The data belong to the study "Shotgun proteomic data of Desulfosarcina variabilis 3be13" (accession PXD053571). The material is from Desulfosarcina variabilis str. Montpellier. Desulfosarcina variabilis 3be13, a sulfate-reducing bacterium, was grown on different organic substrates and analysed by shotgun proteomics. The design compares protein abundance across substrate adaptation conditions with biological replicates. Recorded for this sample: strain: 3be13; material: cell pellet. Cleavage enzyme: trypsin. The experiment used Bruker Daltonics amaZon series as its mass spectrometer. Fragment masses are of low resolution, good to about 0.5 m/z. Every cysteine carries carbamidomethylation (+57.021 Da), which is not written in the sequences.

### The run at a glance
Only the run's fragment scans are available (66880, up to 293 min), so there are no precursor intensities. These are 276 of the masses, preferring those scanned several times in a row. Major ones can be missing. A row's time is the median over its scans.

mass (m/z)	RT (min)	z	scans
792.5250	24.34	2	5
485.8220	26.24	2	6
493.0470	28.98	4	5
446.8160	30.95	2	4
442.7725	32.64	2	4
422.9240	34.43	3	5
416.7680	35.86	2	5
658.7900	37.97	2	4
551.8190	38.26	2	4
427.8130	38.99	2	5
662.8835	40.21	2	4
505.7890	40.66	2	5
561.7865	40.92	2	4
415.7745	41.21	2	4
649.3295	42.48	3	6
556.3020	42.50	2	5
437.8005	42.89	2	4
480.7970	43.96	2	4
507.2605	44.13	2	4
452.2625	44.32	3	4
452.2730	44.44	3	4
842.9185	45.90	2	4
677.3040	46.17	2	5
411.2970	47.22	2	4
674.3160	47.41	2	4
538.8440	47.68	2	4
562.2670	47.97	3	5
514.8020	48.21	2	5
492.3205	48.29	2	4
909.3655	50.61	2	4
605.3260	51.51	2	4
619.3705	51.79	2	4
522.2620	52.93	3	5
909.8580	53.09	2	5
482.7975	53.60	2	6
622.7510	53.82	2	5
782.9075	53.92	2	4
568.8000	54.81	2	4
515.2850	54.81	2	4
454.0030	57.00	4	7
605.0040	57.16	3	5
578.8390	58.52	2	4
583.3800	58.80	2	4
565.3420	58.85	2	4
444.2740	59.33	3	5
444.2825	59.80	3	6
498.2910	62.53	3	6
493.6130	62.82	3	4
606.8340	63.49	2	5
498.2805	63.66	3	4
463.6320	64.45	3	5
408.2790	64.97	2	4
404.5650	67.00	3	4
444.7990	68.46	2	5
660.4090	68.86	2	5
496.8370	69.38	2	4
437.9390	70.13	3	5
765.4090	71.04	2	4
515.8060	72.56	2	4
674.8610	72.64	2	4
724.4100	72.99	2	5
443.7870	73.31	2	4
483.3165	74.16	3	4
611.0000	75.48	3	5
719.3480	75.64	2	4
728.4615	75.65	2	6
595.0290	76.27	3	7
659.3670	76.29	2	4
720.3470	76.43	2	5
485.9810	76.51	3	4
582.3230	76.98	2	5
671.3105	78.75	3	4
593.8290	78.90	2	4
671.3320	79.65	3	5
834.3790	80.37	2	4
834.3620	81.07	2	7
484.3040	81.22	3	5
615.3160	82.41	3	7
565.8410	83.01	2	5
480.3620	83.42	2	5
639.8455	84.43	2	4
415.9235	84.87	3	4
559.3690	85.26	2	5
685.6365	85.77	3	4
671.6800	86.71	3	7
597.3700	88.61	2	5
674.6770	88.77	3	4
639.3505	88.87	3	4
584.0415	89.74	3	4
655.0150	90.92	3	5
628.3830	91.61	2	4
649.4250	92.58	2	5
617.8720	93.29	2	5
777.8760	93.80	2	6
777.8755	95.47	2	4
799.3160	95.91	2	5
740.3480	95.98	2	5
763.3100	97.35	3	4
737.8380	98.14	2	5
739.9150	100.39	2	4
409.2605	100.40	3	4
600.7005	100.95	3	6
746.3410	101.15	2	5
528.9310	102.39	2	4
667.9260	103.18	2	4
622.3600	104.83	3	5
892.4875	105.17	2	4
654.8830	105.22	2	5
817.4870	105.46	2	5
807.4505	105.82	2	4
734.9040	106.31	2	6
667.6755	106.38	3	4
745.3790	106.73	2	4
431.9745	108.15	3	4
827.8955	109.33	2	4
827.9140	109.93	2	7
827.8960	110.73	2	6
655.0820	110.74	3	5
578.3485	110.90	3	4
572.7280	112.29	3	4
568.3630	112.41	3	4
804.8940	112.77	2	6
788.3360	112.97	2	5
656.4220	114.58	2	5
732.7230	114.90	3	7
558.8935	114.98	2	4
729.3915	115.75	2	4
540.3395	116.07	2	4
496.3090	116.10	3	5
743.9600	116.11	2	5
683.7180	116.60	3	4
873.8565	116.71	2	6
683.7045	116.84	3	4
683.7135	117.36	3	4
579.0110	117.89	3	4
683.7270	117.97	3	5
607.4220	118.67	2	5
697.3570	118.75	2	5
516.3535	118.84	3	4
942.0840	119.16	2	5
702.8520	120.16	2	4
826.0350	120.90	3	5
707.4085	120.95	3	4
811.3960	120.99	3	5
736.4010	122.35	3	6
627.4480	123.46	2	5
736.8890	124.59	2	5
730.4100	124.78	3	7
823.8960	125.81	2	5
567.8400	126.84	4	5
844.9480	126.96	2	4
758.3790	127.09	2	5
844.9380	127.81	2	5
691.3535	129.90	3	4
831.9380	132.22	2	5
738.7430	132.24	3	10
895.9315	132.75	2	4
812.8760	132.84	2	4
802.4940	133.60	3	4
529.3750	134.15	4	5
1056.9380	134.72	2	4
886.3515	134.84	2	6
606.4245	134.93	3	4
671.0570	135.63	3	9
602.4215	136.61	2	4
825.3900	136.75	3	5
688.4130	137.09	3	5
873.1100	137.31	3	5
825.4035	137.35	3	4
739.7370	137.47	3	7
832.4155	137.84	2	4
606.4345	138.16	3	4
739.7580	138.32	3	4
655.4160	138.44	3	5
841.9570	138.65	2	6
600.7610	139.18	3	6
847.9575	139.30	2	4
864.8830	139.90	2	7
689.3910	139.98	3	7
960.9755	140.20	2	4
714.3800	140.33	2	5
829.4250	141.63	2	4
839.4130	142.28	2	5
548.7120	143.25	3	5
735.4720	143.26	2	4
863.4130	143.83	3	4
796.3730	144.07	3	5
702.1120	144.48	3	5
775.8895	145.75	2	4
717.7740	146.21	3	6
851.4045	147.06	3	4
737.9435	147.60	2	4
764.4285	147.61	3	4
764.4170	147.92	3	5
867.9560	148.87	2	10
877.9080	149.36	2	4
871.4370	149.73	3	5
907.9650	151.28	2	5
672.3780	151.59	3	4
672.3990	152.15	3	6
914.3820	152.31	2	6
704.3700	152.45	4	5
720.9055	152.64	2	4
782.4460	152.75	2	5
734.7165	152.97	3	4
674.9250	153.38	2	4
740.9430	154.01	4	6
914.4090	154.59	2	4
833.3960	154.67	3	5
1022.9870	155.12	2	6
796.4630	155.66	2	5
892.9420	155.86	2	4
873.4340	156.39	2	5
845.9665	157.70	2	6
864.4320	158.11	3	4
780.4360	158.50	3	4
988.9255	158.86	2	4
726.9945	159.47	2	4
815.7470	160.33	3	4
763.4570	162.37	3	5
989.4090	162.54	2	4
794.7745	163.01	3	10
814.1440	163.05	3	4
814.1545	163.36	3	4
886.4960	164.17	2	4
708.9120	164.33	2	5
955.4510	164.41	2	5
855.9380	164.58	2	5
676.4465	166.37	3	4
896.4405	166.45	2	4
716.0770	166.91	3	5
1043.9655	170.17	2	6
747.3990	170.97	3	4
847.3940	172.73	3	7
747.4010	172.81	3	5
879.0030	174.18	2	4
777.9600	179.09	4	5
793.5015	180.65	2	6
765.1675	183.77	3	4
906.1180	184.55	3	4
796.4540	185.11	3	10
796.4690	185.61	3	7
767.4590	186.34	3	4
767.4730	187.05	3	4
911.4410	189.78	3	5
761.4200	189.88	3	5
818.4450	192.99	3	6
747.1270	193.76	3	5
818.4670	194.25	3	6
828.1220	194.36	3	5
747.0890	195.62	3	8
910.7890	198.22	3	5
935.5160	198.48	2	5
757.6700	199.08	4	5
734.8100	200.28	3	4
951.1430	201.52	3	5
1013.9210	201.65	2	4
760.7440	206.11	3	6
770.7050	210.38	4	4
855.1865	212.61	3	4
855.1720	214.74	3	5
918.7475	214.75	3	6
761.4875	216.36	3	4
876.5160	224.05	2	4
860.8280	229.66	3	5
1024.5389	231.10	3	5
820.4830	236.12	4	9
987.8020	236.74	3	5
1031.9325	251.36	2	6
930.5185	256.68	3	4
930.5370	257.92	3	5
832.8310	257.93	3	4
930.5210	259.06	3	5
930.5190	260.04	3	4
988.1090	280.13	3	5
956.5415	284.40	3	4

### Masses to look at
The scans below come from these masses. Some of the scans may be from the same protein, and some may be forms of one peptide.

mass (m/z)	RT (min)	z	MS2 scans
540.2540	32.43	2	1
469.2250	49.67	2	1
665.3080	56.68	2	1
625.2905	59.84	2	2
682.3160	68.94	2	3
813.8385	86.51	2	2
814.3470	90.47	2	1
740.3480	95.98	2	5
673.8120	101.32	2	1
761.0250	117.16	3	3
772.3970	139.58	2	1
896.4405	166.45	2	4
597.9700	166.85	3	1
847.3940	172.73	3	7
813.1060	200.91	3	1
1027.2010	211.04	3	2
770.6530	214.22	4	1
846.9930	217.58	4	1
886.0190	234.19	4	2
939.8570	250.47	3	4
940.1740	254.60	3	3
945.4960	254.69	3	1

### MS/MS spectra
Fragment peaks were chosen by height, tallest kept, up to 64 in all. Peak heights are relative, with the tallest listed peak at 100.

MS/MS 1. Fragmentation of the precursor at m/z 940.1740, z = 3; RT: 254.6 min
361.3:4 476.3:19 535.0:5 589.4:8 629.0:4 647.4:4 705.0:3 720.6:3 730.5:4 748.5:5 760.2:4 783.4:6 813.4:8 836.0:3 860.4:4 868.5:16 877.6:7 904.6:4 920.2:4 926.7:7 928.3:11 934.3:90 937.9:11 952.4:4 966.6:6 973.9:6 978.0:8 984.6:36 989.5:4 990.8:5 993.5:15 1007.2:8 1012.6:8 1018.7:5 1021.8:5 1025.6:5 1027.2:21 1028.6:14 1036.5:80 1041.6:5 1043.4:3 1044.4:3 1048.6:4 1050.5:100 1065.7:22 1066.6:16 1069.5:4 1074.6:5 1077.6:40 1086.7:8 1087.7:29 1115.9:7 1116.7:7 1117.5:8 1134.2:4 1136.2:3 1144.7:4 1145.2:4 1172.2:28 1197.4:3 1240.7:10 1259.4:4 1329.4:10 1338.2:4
Annotation: 361.3 [y3+], 476.3 [y4+], 589.4 [y5+], 1065.7 [y9+], 937.9 [y18++], 1036.5 [y20++], 1086.7 [y21++], 647.4 [b6+], 748.5 [b7+], 1041.6 [b10+], 705.0 [b15++], 877.6 [b18++], 928.3 [b19++], 993.5 [b20++], 1050.5 [b21++], 1172.2 [b23++], 1048.6 [y9-NH3+], 1027.2 [y20-H2O++], 1077.6 [y21-H2O++], 730.5 [b7-H2O+], 868.5 [b18-H2O++], 984.6 [b20-H2O++], 934.3 [prec-H2O+++], 1066.6 [y9+ isotope]
Best hit: EIAGYITPVPGGVGPMTITMLMLN(+0.98)TLK (confidence 0.85)

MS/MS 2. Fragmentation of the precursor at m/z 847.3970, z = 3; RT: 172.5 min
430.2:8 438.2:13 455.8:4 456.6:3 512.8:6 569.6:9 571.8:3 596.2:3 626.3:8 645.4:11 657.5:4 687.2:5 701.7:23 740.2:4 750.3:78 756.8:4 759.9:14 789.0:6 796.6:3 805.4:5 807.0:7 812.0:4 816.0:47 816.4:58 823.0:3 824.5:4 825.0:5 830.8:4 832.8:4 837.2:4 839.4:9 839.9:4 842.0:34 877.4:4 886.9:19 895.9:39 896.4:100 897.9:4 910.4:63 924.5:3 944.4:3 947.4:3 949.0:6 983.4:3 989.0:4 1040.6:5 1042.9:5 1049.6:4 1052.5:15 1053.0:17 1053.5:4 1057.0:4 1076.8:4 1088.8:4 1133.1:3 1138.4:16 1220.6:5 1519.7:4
Annotation: 438.2 [y3+], 750.3 [y6+], 910.4 [y7+], 455.8 [y7++], 1138.4 [y9+], 569.6 [y9++], 626.3 [y10++], 430.2 [b4+], 805.4 [b7+], 645.4 [b11++], 701.7 [b12++], 816.4 [b14++], 896.4 [b15++], 944.4 [b16++], 1052.5 [b18++], 807.0 [b14-H2O++], 886.9 [b15-H2O++]
Best hit: DWGAFDIQKEVIDLCPSQCMK (confidence 0.99)

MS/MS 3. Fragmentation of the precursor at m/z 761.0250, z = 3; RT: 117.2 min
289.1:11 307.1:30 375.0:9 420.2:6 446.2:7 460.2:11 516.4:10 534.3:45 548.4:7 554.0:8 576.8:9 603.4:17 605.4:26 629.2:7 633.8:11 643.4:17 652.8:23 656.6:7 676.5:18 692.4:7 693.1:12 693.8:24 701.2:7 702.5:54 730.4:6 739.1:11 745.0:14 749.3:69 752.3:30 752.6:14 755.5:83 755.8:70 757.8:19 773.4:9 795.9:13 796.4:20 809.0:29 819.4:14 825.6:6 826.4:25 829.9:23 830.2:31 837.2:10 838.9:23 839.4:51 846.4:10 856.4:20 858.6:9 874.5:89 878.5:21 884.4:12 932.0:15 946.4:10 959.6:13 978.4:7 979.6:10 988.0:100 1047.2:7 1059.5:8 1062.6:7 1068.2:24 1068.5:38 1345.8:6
Annotation: 307.1 [y2+], 420.2 [y3+], 534.3 [y4+], 605.4 [y5+], 692.4 [y6+], 749.3 [y7+], 878.5 [y8+], 548.4 [b4+], 652.8 [b10++], 702.5 [b11++], 795.9 [b13++], 839.4 [b14++], 874.5 [b15++], 988.0 [b17++], 1068.2 [b18++], 858.6 [y15-H2O++], 830.2 [b14-H2O++], 819.4 [a7+], 755.5 [prec-H2O+++]
Best hit: IYRDTPTYYMVEGSANICK (confidence 0.99)

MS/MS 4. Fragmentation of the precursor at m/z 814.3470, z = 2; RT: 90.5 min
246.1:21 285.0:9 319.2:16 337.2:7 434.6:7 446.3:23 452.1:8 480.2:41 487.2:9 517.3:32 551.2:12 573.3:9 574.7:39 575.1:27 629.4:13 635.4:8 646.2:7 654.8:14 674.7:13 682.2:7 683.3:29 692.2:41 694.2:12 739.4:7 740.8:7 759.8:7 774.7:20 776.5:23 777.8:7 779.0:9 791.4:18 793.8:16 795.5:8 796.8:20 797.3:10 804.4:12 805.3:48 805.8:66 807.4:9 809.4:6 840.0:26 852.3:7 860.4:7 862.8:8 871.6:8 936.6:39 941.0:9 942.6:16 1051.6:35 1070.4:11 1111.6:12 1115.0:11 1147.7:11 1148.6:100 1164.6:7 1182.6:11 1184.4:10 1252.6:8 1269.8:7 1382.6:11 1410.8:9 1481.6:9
Annotation: 246.1 [y2+], 446.3 [y4+], 517.3 [y5+], 776.5 [y7+], 936.6 [y8+], 1051.6 [y9+], 1148.6 [y10+], 574.7 [y10++], 654.8 [y11++], 683.3 [y12++], 740.8 [y13++], 480.2 [b4+], 692.2 [b6+], 852.3 [b7+], 1111.6 [b9+], 1182.6 [b10+], 1382.6 [b12+], 1164.6 [b10-H2O+], 452.1 [a4+], 805.8 [prec-H2O++]
Best hit: FDGCPN(+0.98)CCVASIAR (confidence 0.99)

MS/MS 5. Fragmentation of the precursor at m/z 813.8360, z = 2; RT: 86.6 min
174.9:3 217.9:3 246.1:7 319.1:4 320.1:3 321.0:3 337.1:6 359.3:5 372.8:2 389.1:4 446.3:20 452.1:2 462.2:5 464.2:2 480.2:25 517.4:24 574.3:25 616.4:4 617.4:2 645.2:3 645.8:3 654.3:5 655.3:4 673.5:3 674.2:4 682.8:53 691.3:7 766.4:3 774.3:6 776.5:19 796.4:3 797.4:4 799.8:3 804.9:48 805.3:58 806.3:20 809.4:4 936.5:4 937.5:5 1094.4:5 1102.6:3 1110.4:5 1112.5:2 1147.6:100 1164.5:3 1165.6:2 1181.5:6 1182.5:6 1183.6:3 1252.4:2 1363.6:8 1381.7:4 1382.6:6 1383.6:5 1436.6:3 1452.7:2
Against scan 4, this peptide measures about 1.02 Da lighter. Recurring here: scan 4's b4+, y4+, y5+, y7+, y8+, y10++ and y11++.
Annotation: 359.3 [y3+], 446.3 [y4+], 517.4 [y5+], 616.4 [y6+], 776.5 [y7+], 936.5 [y8+], 1147.6 [y10+], 574.3 [y10++], 654.3 [y11++], 682.8 [y12++], 480.2 [b4+], 691.3 [b6+], 1110.4 [b9+], 1181.5 [b10+], 1381.7 [b12+], 1452.7 [b13+], 462.2 [b4-H2O+], 674.2 [b6-NH3+], 1164.5 [b10-NH3+], 1363.6 [b12-H2O+], 452.1 [a4+], 805.3 [prec-H2O++], 1165.6 [b10-NH3+ isotope]
Best hit: FDGCPNCCVASIAR (confidence 0.99)

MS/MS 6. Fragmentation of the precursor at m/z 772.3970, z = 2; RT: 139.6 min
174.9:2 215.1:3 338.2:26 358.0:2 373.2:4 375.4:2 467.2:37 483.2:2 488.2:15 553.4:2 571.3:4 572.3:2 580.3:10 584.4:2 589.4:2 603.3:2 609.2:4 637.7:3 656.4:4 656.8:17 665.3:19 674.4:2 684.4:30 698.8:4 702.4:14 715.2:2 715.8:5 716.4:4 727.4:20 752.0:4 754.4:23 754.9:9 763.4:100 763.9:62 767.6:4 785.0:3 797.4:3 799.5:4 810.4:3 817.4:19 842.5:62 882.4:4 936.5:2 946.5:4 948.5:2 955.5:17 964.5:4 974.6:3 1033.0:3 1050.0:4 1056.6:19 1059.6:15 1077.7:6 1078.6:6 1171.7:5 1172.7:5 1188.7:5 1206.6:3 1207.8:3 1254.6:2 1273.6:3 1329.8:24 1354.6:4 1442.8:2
Annotation: 338.2 [y2+], 467.2 [y3+], 580.3 [y4+], 727.4 [y5+], 842.5 [y6+], 955.5 [y7+], 1056.6 [y8+], 1171.7 [y9+], 1329.8 [y11+], 665.3 [y11++], 215.1 [b2+], 373.2 [b4+], 488.2 [b5+], 589.4 [b6+], 702.4 [b7+], 817.4 [b8+], 964.5 [b9+], 1077.7 [b10+], 1206.6 [b11+], 1254.6 [y10-H2O+], 571.3 [b6-H2O+], 684.4 [b7-H2O+], 799.5 [b8-H2O+], 946.5 [b9-H2O+], 1059.6 [b10-H2O+], 1188.7 [b11-H2O+], 674.4 [a7+], 936.5 [a9+], 763.4 [prec-H2O++], 1172.7 [y9+ isotope]
Best hit: ITGTDTIDFLEYR (confidence 0.99)

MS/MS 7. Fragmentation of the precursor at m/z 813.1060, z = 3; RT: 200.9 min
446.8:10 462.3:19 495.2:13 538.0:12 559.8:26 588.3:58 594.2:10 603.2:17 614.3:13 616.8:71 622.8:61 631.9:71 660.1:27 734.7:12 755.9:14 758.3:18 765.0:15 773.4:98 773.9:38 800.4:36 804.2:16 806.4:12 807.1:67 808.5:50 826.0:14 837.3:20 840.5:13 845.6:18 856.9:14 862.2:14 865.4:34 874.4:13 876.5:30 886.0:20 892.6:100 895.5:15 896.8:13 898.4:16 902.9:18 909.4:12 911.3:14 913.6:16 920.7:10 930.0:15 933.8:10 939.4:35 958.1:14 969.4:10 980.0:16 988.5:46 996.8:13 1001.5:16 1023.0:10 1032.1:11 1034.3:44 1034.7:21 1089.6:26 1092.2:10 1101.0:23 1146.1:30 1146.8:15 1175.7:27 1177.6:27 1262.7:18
Annotation: 462.3 [y4+], 892.6 [y8+], 1175.7 [y10+], 588.3 [y10++], 616.8 [y11++], 845.6 [y15++], 902.9 [y16++], 876.5 [b8+], 559.8 [b10++], 1262.7 [b12+], 631.9 [b12++], 773.4 [b14++], 865.4 [b16++], 939.4 [b17++], 988.5 [b18++], 1032.1 [b19++], 1089.6 [b20++], 1146.1 [b21++], 807.1 [prec-H2O+++]
Best hit: HATPLLDQLESGPWPSFVSDLK (confidence 0.99)

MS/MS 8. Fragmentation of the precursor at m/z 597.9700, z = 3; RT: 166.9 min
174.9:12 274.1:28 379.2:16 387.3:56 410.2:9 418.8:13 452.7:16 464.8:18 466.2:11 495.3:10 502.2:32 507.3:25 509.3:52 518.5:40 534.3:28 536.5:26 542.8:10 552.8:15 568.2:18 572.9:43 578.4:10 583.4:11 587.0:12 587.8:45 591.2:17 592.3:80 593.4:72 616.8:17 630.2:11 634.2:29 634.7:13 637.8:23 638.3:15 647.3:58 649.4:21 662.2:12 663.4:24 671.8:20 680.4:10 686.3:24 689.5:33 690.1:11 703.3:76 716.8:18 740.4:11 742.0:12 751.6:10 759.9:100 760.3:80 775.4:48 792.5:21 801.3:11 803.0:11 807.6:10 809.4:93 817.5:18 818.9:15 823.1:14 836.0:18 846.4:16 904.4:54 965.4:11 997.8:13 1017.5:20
Annotation: 274.1 [y2+], 387.3 [y3+], 518.5 [y4+], 647.3 [y5+], 775.4 [y6+], 823.1 [y14++], 502.2 [b4+], 904.4 [b8+], 452.7 [b8++], 1017.5 [b9+], 509.3 [b9++], 637.8 [b11++], 703.3 [b12++], 759.9 [b13++], 809.4 [b14++], 592.3 [prec-H2O+++]
Best hit: FPPCTPFGIQEMIVR (confidence 0.99)

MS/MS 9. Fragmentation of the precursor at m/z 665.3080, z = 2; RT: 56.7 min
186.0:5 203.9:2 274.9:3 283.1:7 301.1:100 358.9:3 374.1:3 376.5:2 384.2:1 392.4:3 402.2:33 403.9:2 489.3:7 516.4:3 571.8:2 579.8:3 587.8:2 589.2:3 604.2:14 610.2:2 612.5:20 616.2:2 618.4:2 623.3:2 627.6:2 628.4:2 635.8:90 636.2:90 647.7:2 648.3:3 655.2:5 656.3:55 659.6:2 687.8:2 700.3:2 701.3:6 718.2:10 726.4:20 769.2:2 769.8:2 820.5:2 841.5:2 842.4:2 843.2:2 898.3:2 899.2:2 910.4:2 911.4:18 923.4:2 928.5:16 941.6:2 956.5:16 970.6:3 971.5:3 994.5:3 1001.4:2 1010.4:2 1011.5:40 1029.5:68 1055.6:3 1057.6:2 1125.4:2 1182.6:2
Annotation: 301.1 [y3+], 402.2 [y4+], 612.5 [y6+], 726.4 [y7+], 841.5 [y8+], 956.5 [y9+], 1055.6 [y10+], 374.1 [b3+], 489.3 [b4+], 604.2 [b5+], 718.2 [b6+], 928.5 [b8+], 1029.5 [b9+], 283.1 [y3-H2O+], 701.3 [b6-NH3+], 910.4 [b8-H2O+], 911.4 [b8-NH3+], 1011.5 [b9-H2O+], 656.3 [prec-H2O++]
Best hit: CNVDDNPITPGK (confidence 0.99)

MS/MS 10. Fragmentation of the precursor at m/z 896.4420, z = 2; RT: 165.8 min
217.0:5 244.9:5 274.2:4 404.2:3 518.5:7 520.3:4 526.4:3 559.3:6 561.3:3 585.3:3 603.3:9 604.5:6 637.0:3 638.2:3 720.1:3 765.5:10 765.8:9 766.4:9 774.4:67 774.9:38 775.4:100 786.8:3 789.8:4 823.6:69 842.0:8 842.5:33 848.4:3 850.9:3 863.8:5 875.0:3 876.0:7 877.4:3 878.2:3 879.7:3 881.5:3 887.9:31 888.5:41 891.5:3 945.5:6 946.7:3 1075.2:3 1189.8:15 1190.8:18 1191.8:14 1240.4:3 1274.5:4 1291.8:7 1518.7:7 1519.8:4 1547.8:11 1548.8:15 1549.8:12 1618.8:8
Same neutral mass as scan 8, in a different charge state. The peaks in common include that scan's y2+, y4+ and y6+.
Annotation: 274.2 [y2+], 518.5 [y4+], 775.4 [y6+], 888.5 [y7+], 945.5 [y8+], 1189.8 [y10+], 1547.8 [y13+], 774.4 [y13++], 603.3 [b5+], 1274.5 [b11+], 1518.7 [b13+], 765.5 [y13-H2O++], 585.3 [b5-H2O+], 217.0 [a2+], 887.9 [prec-H2O++], 946.7 [y8+ isotope], 1519.8 [b13+ isotope]
Best hit: FPPCTPFGIQEMIVR (confidence 0.99)

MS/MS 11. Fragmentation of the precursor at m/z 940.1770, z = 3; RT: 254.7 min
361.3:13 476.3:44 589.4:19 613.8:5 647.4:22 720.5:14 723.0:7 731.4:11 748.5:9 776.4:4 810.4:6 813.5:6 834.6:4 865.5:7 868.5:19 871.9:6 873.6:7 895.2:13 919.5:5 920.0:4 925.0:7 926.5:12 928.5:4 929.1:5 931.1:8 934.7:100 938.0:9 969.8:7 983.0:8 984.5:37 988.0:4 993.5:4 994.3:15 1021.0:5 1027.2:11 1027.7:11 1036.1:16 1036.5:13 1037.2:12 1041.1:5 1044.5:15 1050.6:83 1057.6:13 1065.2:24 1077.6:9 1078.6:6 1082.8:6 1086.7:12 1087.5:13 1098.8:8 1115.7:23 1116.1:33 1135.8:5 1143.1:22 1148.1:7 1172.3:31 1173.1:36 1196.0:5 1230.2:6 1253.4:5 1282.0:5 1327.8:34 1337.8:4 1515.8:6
The same precursor as scan 1 and at about the same time. The peaks in common include that scan's b20++, b23++, y3+, y4+, y5+, y18++, y20++ and y21++.
Annotation: 361.3 [y3+], 476.3 [y4+], 589.4 [y5+], 720.5 [y6+], 938.0 [y18++], 1036.1 [y20++], 1086.7 [y21++], 1143.1 [y22++], 1253.4 [y24++], 647.4 [b6+], 748.5 [b7+], 993.5 [b20++], 1115.7 [b22++], 1172.3 [b23++], 929.1 [y18-H2O++], 1027.2 [y20-H2O++], 731.4 [b7-NH3+], 926.5 [b9-H2O+], 868.5 [b18-H2O++], 984.5 [b20-H2O++], 1041.1 [b21-H2O++], 1327.8 [b26-H2O++]
Best hit: EIAGYITPVPGGVGPMTITMLMLN(+0.98)TLK (confidence 0.85)

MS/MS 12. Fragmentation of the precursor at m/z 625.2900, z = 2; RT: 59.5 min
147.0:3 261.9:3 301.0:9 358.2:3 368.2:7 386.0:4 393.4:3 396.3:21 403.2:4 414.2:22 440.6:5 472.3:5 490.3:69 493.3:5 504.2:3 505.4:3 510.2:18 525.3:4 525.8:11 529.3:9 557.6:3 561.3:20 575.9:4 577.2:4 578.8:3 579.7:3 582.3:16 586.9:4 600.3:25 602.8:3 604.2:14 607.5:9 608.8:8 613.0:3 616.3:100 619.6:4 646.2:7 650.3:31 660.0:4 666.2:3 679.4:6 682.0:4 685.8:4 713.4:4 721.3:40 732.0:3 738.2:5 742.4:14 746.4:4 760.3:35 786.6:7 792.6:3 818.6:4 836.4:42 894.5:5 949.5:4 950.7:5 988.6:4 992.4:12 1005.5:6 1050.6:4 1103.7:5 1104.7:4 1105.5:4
Annotation: 147.0 [y1+], 490.3 [y4+], 650.3 [y5+], 721.3 [y6+], 836.4 [y7+], 949.5 [y8+], 1050.6 [y9+], 525.8 [y9++], 561.3 [y10++], 301.0 [b4+], 414.2 [b5+], 529.3 [b6+], 600.3 [b7+], 760.3 [b8+], 472.3 [y4-H2O+], 396.3 [b5-H2O+], 582.3 [b7-H2O+], 742.4 [b8-H2O+], 616.3 [prec-H2O++]
Best hit: GAATLDACPMDK (confidence 0.99)

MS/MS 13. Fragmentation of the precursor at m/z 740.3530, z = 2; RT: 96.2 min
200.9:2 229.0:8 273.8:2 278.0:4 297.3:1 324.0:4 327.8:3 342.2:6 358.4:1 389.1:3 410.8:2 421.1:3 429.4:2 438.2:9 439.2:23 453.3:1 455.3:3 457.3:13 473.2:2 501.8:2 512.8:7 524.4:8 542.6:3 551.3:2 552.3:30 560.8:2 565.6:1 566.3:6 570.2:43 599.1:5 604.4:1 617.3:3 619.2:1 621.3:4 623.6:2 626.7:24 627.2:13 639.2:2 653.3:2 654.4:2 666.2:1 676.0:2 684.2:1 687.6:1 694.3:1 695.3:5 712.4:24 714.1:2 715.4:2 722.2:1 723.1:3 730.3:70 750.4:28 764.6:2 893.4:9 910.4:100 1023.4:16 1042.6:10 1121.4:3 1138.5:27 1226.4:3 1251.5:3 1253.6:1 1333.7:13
Relative to scan 2, this peptide measures about 1060.48 Da lighter. Shared peaks include scan 2's y3+, y6+, y7+, y9+ and y10++.
Annotation: 278.0 [y2+], 438.2 [y3+], 566.3 [y4+], 653.3 [y5+], 750.4 [y6+], 910.4 [y7+], 1023.4 [y8+], 1138.5 [y9+], 1251.5 [y10+], 626.7 [y10++], 229.0 [b2+], 342.2 [b3+], 457.3 [b4+], 570.2 [b5+], 730.3 [b6+], 1042.6 [b9+], 421.1 [y3-NH3+], 893.4 [y7-NH3+], 1121.4 [y9-NH3+], 617.3 [y10-H2O++], 324.0 [b3-H2O+], 439.2 [b4-H2O+], 552.3 [b5-H2O+], 712.4 [b6-H2O+], 429.4 [a4+], 1333.7 [b11+ or y11-NH3+]
Best hit: EVIDLCPSQCMK (confidence 0.99)

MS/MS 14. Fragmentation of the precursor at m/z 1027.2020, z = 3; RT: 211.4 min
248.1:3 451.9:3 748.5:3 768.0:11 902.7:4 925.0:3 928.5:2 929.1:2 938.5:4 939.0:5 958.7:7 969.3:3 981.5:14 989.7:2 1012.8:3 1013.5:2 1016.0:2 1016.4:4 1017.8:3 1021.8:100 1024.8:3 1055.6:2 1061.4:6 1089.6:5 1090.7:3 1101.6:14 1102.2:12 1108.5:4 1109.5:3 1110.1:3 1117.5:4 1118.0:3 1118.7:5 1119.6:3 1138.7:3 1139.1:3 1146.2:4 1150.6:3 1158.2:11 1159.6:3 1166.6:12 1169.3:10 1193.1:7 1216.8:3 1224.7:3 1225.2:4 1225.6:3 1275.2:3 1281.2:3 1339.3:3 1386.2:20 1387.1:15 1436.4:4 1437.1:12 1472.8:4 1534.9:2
Against scan 7, the neutral mass is about 642.29 Da heavier. Shared peaks include scan 7's b17++, b20++ and b21++. Shifted by that mass, divided by the ion's charge: scan 7's y8+ to 1534.9 (y14+ here), y15++ to 1166.6 (y21++ here).
Annotation: 902.7 [y8+], 451.9 [y8++], 1534.9 [y14+], 768.0 [y14++], 981.5 [y18++], 1166.6 [y21++], 1436.4 [y26++], 748.5 [b7+], 989.7 [b9+], 1118.7 [b10+], 939.0 [b17++], 1089.6 [b20++], 1146.2 [b21++], 1101.6 [b10-NH3+], 1119.6 [b10+ isotope]
Best hit: HATPLLDQLESGPWPSFVSDLKQEAASR (confidence 0.90)

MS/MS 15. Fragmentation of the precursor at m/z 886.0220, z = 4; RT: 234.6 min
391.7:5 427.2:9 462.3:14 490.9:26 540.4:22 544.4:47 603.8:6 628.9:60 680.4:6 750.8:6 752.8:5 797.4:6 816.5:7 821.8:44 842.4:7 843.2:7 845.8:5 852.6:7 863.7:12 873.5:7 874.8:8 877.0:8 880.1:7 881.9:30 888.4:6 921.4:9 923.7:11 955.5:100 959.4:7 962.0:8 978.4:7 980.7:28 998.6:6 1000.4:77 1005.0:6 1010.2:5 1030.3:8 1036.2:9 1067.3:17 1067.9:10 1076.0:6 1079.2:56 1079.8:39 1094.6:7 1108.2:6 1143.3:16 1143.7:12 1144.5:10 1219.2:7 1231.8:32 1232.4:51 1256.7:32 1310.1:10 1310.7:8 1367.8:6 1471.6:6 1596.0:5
Annotation: 544.4 [y5+], 1256.7 [y12+], 628.9 [y12++], 955.5 [y17++], 1231.8 [y22++], 821.8 [y22+++], 1310.1 [y24++], 1067.3 [y30+++], 852.6 [b8+], 923.7 [b9+], 462.3 [b9++], 980.7 [b10+], 490.9 [b10++], 1079.8 [b11+], 540.4 [b11++], 816.5 [b16++], 1079.2 [b20++], 1143.3 [b21++], 962.0 [b27+++], 1000.4 [b28+++], 1367.8 [y13-NH3+], 881.9 [prec-H2O++++]
Best hit: RADILIVAAGVPDLVKPEWIKPGACVIDVGVNR (confidence 0.90)

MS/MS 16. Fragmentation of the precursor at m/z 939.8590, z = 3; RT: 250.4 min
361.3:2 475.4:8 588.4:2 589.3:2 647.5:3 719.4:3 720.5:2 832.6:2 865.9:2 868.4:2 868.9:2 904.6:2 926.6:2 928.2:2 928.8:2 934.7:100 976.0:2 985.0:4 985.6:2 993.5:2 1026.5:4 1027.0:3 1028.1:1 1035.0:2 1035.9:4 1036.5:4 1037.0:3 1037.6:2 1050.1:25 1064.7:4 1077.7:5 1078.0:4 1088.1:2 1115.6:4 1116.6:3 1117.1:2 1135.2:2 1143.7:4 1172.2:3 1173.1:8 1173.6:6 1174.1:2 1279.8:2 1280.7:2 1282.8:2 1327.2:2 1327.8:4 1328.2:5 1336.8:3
Compared with scan 1, this peptide measures about 0.94 Da lighter. The peaks in common include that scan's b21++, b23++ and y3+.
Annotation: 361.3 [y3+], 475.4 [y4+], 588.4 [y5+], 719.4 [y6+], 1064.7 [y9+], 1035.9 [y20++], 1050.1 [b21++], 1115.6 [b22++], 1172.2 [b23++], 1327.2 [b26-H2O++], 720.5 [y6+ isotope]
Best hit: EIAGYITPVPGGVGPMTITMLMLNTLK (confidence 0.90)

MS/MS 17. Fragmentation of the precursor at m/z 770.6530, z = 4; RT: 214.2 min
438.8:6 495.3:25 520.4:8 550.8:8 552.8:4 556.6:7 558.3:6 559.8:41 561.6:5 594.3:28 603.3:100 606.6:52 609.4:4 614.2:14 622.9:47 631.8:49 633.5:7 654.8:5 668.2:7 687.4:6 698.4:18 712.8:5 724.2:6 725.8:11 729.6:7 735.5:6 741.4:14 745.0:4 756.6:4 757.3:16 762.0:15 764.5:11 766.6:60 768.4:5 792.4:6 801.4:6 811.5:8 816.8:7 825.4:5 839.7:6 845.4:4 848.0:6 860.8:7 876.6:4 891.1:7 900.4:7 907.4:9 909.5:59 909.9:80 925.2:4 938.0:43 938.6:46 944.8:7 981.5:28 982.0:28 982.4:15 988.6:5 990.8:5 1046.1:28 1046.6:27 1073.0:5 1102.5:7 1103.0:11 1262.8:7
Relative to scan 7, the neutral mass is about 642.29 Da heavier. The peaks in common include scan 7's b8+, b10++, b12+, b12++ and b18++. Shifted by that mass, divided by the ion's charge: scan 7's y10++ to 909.9 (y16++ here), y11++ to 938.0 (y17++ here).
Annotation: 860.8 [y15++], 909.9 [y16++], 606.6 [y16+++], 938.0 [y17++], 981.5 [y18++], 1046.1 [y19++], 1103.0 [y20++], 520.4 [b5+], 633.5 [b6+], 876.6 [b8+], 495.3 [b9++], 559.8 [b10++], 603.3 [b11++], 1262.8 [b12+], 631.8 [b12++], 988.6 [b18++], 764.5 [b14-H2O++]
Best hit: HATPLLDQLESGPWPSFVSDLKQEAASR (confidence 0.90)

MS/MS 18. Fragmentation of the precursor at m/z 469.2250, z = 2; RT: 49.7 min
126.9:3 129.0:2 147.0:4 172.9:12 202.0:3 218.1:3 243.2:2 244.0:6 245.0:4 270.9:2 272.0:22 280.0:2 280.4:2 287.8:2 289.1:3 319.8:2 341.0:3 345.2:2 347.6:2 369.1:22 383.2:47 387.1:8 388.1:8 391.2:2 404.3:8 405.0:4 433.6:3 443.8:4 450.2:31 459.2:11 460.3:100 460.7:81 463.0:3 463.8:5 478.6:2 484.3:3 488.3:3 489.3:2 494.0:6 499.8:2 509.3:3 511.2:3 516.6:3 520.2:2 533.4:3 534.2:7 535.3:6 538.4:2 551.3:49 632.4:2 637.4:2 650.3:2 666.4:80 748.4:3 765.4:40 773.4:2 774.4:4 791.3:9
Annotation: 218.1 [y2+], 289.1 [y3+], 404.3 [y4+], 551.3 [y5+], 666.4 [y6+], 765.4 [y7+], 383.2 [y7++], 172.9 [b2+], 272.0 [b3+], 387.1 [b4+], 791.3 [b8+], 748.4 [y7-NH3+], 369.1 [b4-H2O+], 773.4 [b8-H2O+], 460.3 [prec-H2O++]
Best hit: GDVDFDAAK (confidence 0.99)

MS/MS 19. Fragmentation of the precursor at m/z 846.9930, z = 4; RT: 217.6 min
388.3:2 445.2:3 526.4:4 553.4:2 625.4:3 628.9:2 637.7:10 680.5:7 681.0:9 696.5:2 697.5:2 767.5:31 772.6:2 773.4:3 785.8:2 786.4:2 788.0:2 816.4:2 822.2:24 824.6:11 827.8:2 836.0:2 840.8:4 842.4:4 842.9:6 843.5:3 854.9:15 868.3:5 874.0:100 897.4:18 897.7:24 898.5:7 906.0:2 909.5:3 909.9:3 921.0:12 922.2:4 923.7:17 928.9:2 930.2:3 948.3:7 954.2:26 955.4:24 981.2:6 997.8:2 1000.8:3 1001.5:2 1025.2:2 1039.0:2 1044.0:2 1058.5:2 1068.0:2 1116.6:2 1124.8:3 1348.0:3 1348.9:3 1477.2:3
Against scan 15, the neutral mass is about 156.12 Da lighter. Recurring here: that scan's y12++. Shifted by that mass: that scan's b8+ to 696.5 (b7+ here), b9+ to 767.5 (b8+ here), b10+ to 824.6 (b9+ here), b11+ to 923.7 (b10+ here), y5+ to 388.3 (y3+ here).
Annotation: 388.3 [y3+], 445.2 [y4+], 628.9 [y12++], 637.7 [y17+++], 854.9 [y23+++], 897.4 [y25+++], 921.0 [y26+++], 954.2 [y27+++], 625.4 [b6+], 696.5 [b7+], 767.5 [b8+], 824.6 [b9+], 923.7 [b10+], 1348.0 [b14+], 1348.9 [b14+ isotope]
Best hit: ADILIVAAGVPDLVKPEWIKPGACVIDVGVNR (confidence 0.99)

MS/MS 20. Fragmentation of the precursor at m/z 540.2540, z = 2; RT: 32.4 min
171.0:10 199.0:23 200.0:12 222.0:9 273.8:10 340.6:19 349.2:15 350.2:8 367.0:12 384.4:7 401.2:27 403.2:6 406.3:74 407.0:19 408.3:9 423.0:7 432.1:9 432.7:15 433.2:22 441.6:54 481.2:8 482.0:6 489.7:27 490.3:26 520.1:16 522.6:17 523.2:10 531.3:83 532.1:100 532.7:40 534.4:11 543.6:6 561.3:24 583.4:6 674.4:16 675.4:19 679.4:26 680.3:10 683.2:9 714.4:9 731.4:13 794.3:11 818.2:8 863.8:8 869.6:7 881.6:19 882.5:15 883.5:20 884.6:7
Annotation: 349.2 [y3+], 406.3 [y4+], 679.4 [y6+], 794.3 [y7+], 441.6 [y8++], 489.7 [y9++], 401.2 [b4+], 561.3 [b5+], 674.4 [b6+], 731.4 [b7+], 531.3 [prec-H2O++], 532.1 [prec-NH3++], 680.3 [y6+ isotope]
Best hit: TPSDCIGSSR (confidence 0.99)

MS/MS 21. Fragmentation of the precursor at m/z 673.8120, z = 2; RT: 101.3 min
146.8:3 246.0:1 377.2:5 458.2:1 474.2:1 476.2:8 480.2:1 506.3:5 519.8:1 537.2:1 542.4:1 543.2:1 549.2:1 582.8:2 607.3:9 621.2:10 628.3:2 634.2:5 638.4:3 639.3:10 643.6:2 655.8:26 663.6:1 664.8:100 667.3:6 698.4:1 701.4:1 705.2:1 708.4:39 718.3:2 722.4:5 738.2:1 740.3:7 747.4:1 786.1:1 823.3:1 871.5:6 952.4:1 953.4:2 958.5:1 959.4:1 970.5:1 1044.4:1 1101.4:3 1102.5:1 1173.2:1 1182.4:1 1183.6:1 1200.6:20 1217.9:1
Annotation: 377.2 [y3+], 506.3 [y4+], 607.3 [y5+], 708.4 [y6+], 871.5 [y7+], 476.2 [b4+], 639.3 [b5+], 740.3 [b6+], 1101.4 [b9+], 1200.6 [b10+], 621.2 [b5-H2O+], 722.4 [b6-H2O+], 664.8 [prec-H2O++], 1102.5 [b9+ isotope]
Best hit: (-17.03)-QYNSYTTEMVK (confidence 0.99)

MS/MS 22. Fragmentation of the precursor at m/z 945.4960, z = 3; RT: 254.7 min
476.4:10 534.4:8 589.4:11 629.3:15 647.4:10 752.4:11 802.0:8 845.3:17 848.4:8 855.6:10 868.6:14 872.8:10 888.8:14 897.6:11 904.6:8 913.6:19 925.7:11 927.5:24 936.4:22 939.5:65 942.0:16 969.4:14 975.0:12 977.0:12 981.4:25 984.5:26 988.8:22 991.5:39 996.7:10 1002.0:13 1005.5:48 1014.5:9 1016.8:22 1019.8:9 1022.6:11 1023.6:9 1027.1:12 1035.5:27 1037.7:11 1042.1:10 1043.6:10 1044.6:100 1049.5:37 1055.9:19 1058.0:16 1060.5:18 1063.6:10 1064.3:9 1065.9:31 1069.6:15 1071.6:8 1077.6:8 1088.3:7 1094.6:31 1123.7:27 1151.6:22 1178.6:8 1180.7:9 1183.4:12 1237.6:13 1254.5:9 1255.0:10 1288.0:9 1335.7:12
Relative to scan 11, the neutral mass is about 15.96 Da heavier. Shared peaks include that scan's b6+, y4+ and y5+. Shifted by that mass, divided by the ion's charge: scan 11's b22++ to 1123.7, y21++ to 1094.6.
Annotation: 476.4 [y4+], 589.4 [y5+], 1065.9 [y9+], 1178.6 [y10+], 897.6 [y17++], 1094.6 [y21++], 1151.6 [y22++], 534.4 [b5+], 647.4 [b6+], 845.3 [b8+], 1254.5 [b13+], 1058.0 [b21++], 1123.7 [b22++], 1237.6 [b24++], 629.3 [b6-H2O+], 939.5 [prec-H2O+++]
Best hit: EIAGYITPVPGGVGPM(+15.99)TITMLMLN(+0.98)TLK (confidence 0.75)

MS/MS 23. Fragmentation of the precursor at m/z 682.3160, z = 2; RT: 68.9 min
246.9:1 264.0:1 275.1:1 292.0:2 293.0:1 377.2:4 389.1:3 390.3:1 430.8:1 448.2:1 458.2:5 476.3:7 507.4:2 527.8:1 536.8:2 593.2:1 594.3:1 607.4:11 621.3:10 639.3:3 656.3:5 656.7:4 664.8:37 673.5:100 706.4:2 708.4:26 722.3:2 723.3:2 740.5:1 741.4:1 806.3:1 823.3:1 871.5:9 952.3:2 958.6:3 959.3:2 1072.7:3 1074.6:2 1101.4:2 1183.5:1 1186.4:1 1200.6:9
Compared with scan 21, the neutral mass is about 17.01 Da heavier. Shared peaks include scan 21's y3+, y5+, y6+ and y7+. Shifted by that mass: that scan's b5+ to 656.3.
Annotation: 377.2 [y3+], 607.4 [y5+], 708.4 [y6+], 871.5 [y7+], 958.6 [y8+], 1072.7 [y9+], 656.3 [b5+], 389.1 [b3-NH3+], 476.3 [b4-NH3+], 639.3 [b5-NH3+], 1200.6 [b10-NH3+], 673.5 [prec-H2O++], 390.3 [b3-NH3+ isotope]
Best hit: QYNSYTTEMVK (confidence 0.99)

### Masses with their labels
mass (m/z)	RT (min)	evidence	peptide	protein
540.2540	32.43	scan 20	TPSDCIGSSR	a variant or close relative of dsvA
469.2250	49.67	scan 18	GDVDFDAAK	folD2
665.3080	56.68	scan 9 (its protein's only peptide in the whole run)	CNVDDNPITPGK	trx (rests on one peptide)
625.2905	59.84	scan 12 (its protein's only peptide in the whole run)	GAATLDACPMDK	MBL fold metallo-hydrolase (A0A5K7ZYF4) (rests on one peptide)
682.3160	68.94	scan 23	QYNSYTTEMVK	6-oxocyclohex-1-ene-1-carbonyl-CoA hydratase (A0A5K8A107)
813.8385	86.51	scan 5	FDGCPNCCVASIAR	dsvA
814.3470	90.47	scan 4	FDGCPN(+0.98)CCVASIAR	dsvA
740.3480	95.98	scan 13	EVIDLCPSQCMK	dsvA
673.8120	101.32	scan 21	(-17.03)-QYNSYTTEMVK	6-oxocyclohex-1-ene-1-carbonyl-CoA hydratase (A0A5K8A107)
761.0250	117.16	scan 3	IYRDTPTYYMVEGSANICK	acdB
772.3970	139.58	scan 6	ITGTDTIDFLEYR	6-oxocyclohex-1-ene-1-carbonyl-CoA hydratase (A0A5K8A107)
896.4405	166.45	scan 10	FPPCTPFGIQEMIVR	folD2
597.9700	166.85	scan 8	FPPCTPFGIQEMIVR	folD2
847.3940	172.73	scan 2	DWGAFDIQKEVIDLCPSQCMK	dsvA
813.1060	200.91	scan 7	HATPLLDQLESGPWPSFVSDLK	dsvA
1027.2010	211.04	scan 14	HATPLLDQLESGPWPSFVSDLKQEAASR	dsvA
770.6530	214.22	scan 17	HATPLLDQLESGPWPSFVSDLKQEAASR	dsvA
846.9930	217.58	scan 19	ADILIVAAGVPDLVKPEWIKPGACVIDVGVNR	folD2
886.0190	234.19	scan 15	RADILIVAAGVPDLVKPEWIKPGACVIDVGVNR	folD2
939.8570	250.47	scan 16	EIAGYITPVPGGVGPMTITMLMLNTLK	folD2
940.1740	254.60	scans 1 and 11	EIAGYITPVPGGVGPMTITMLMLN(+0.98)TLK	folD2
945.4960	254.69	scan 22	EIAGYITPVPGGVGPM(+15.99)TITMLMLN(+0.98)TLK (uncertain)	folD2, if the peptide is right

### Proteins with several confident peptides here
- Scans 1, 8, 10, 11, 15, 16, 18 and 19: 5 peptides of Bifunctional protein FolD (folD2, A0A5K7ZES4, Desulfosarcina ovata). These scans cover residues 140-154, 208-240 and 258-293 of its 302 residues. Scan 22 may belong here too.
- Scans 2, 4, 5, 7, 13, 14, 17 and 20: 6 peptides of Sulfite reductase, dissimilatory-type subunit alpha (dsvA, A0A5K7ZTJ6, Desulfosarcina ovata) or of its close relatives.
- Scans 6, 21 and 23: 2 peptides of 6-oxocyclohex-1-ene-1-carbonyl-CoA hydratase (DSCO28_67880, A0A5K8A107, Desulfosarcina ovata). These scans cover residues 61-71 and 342-354 of its 377 residues.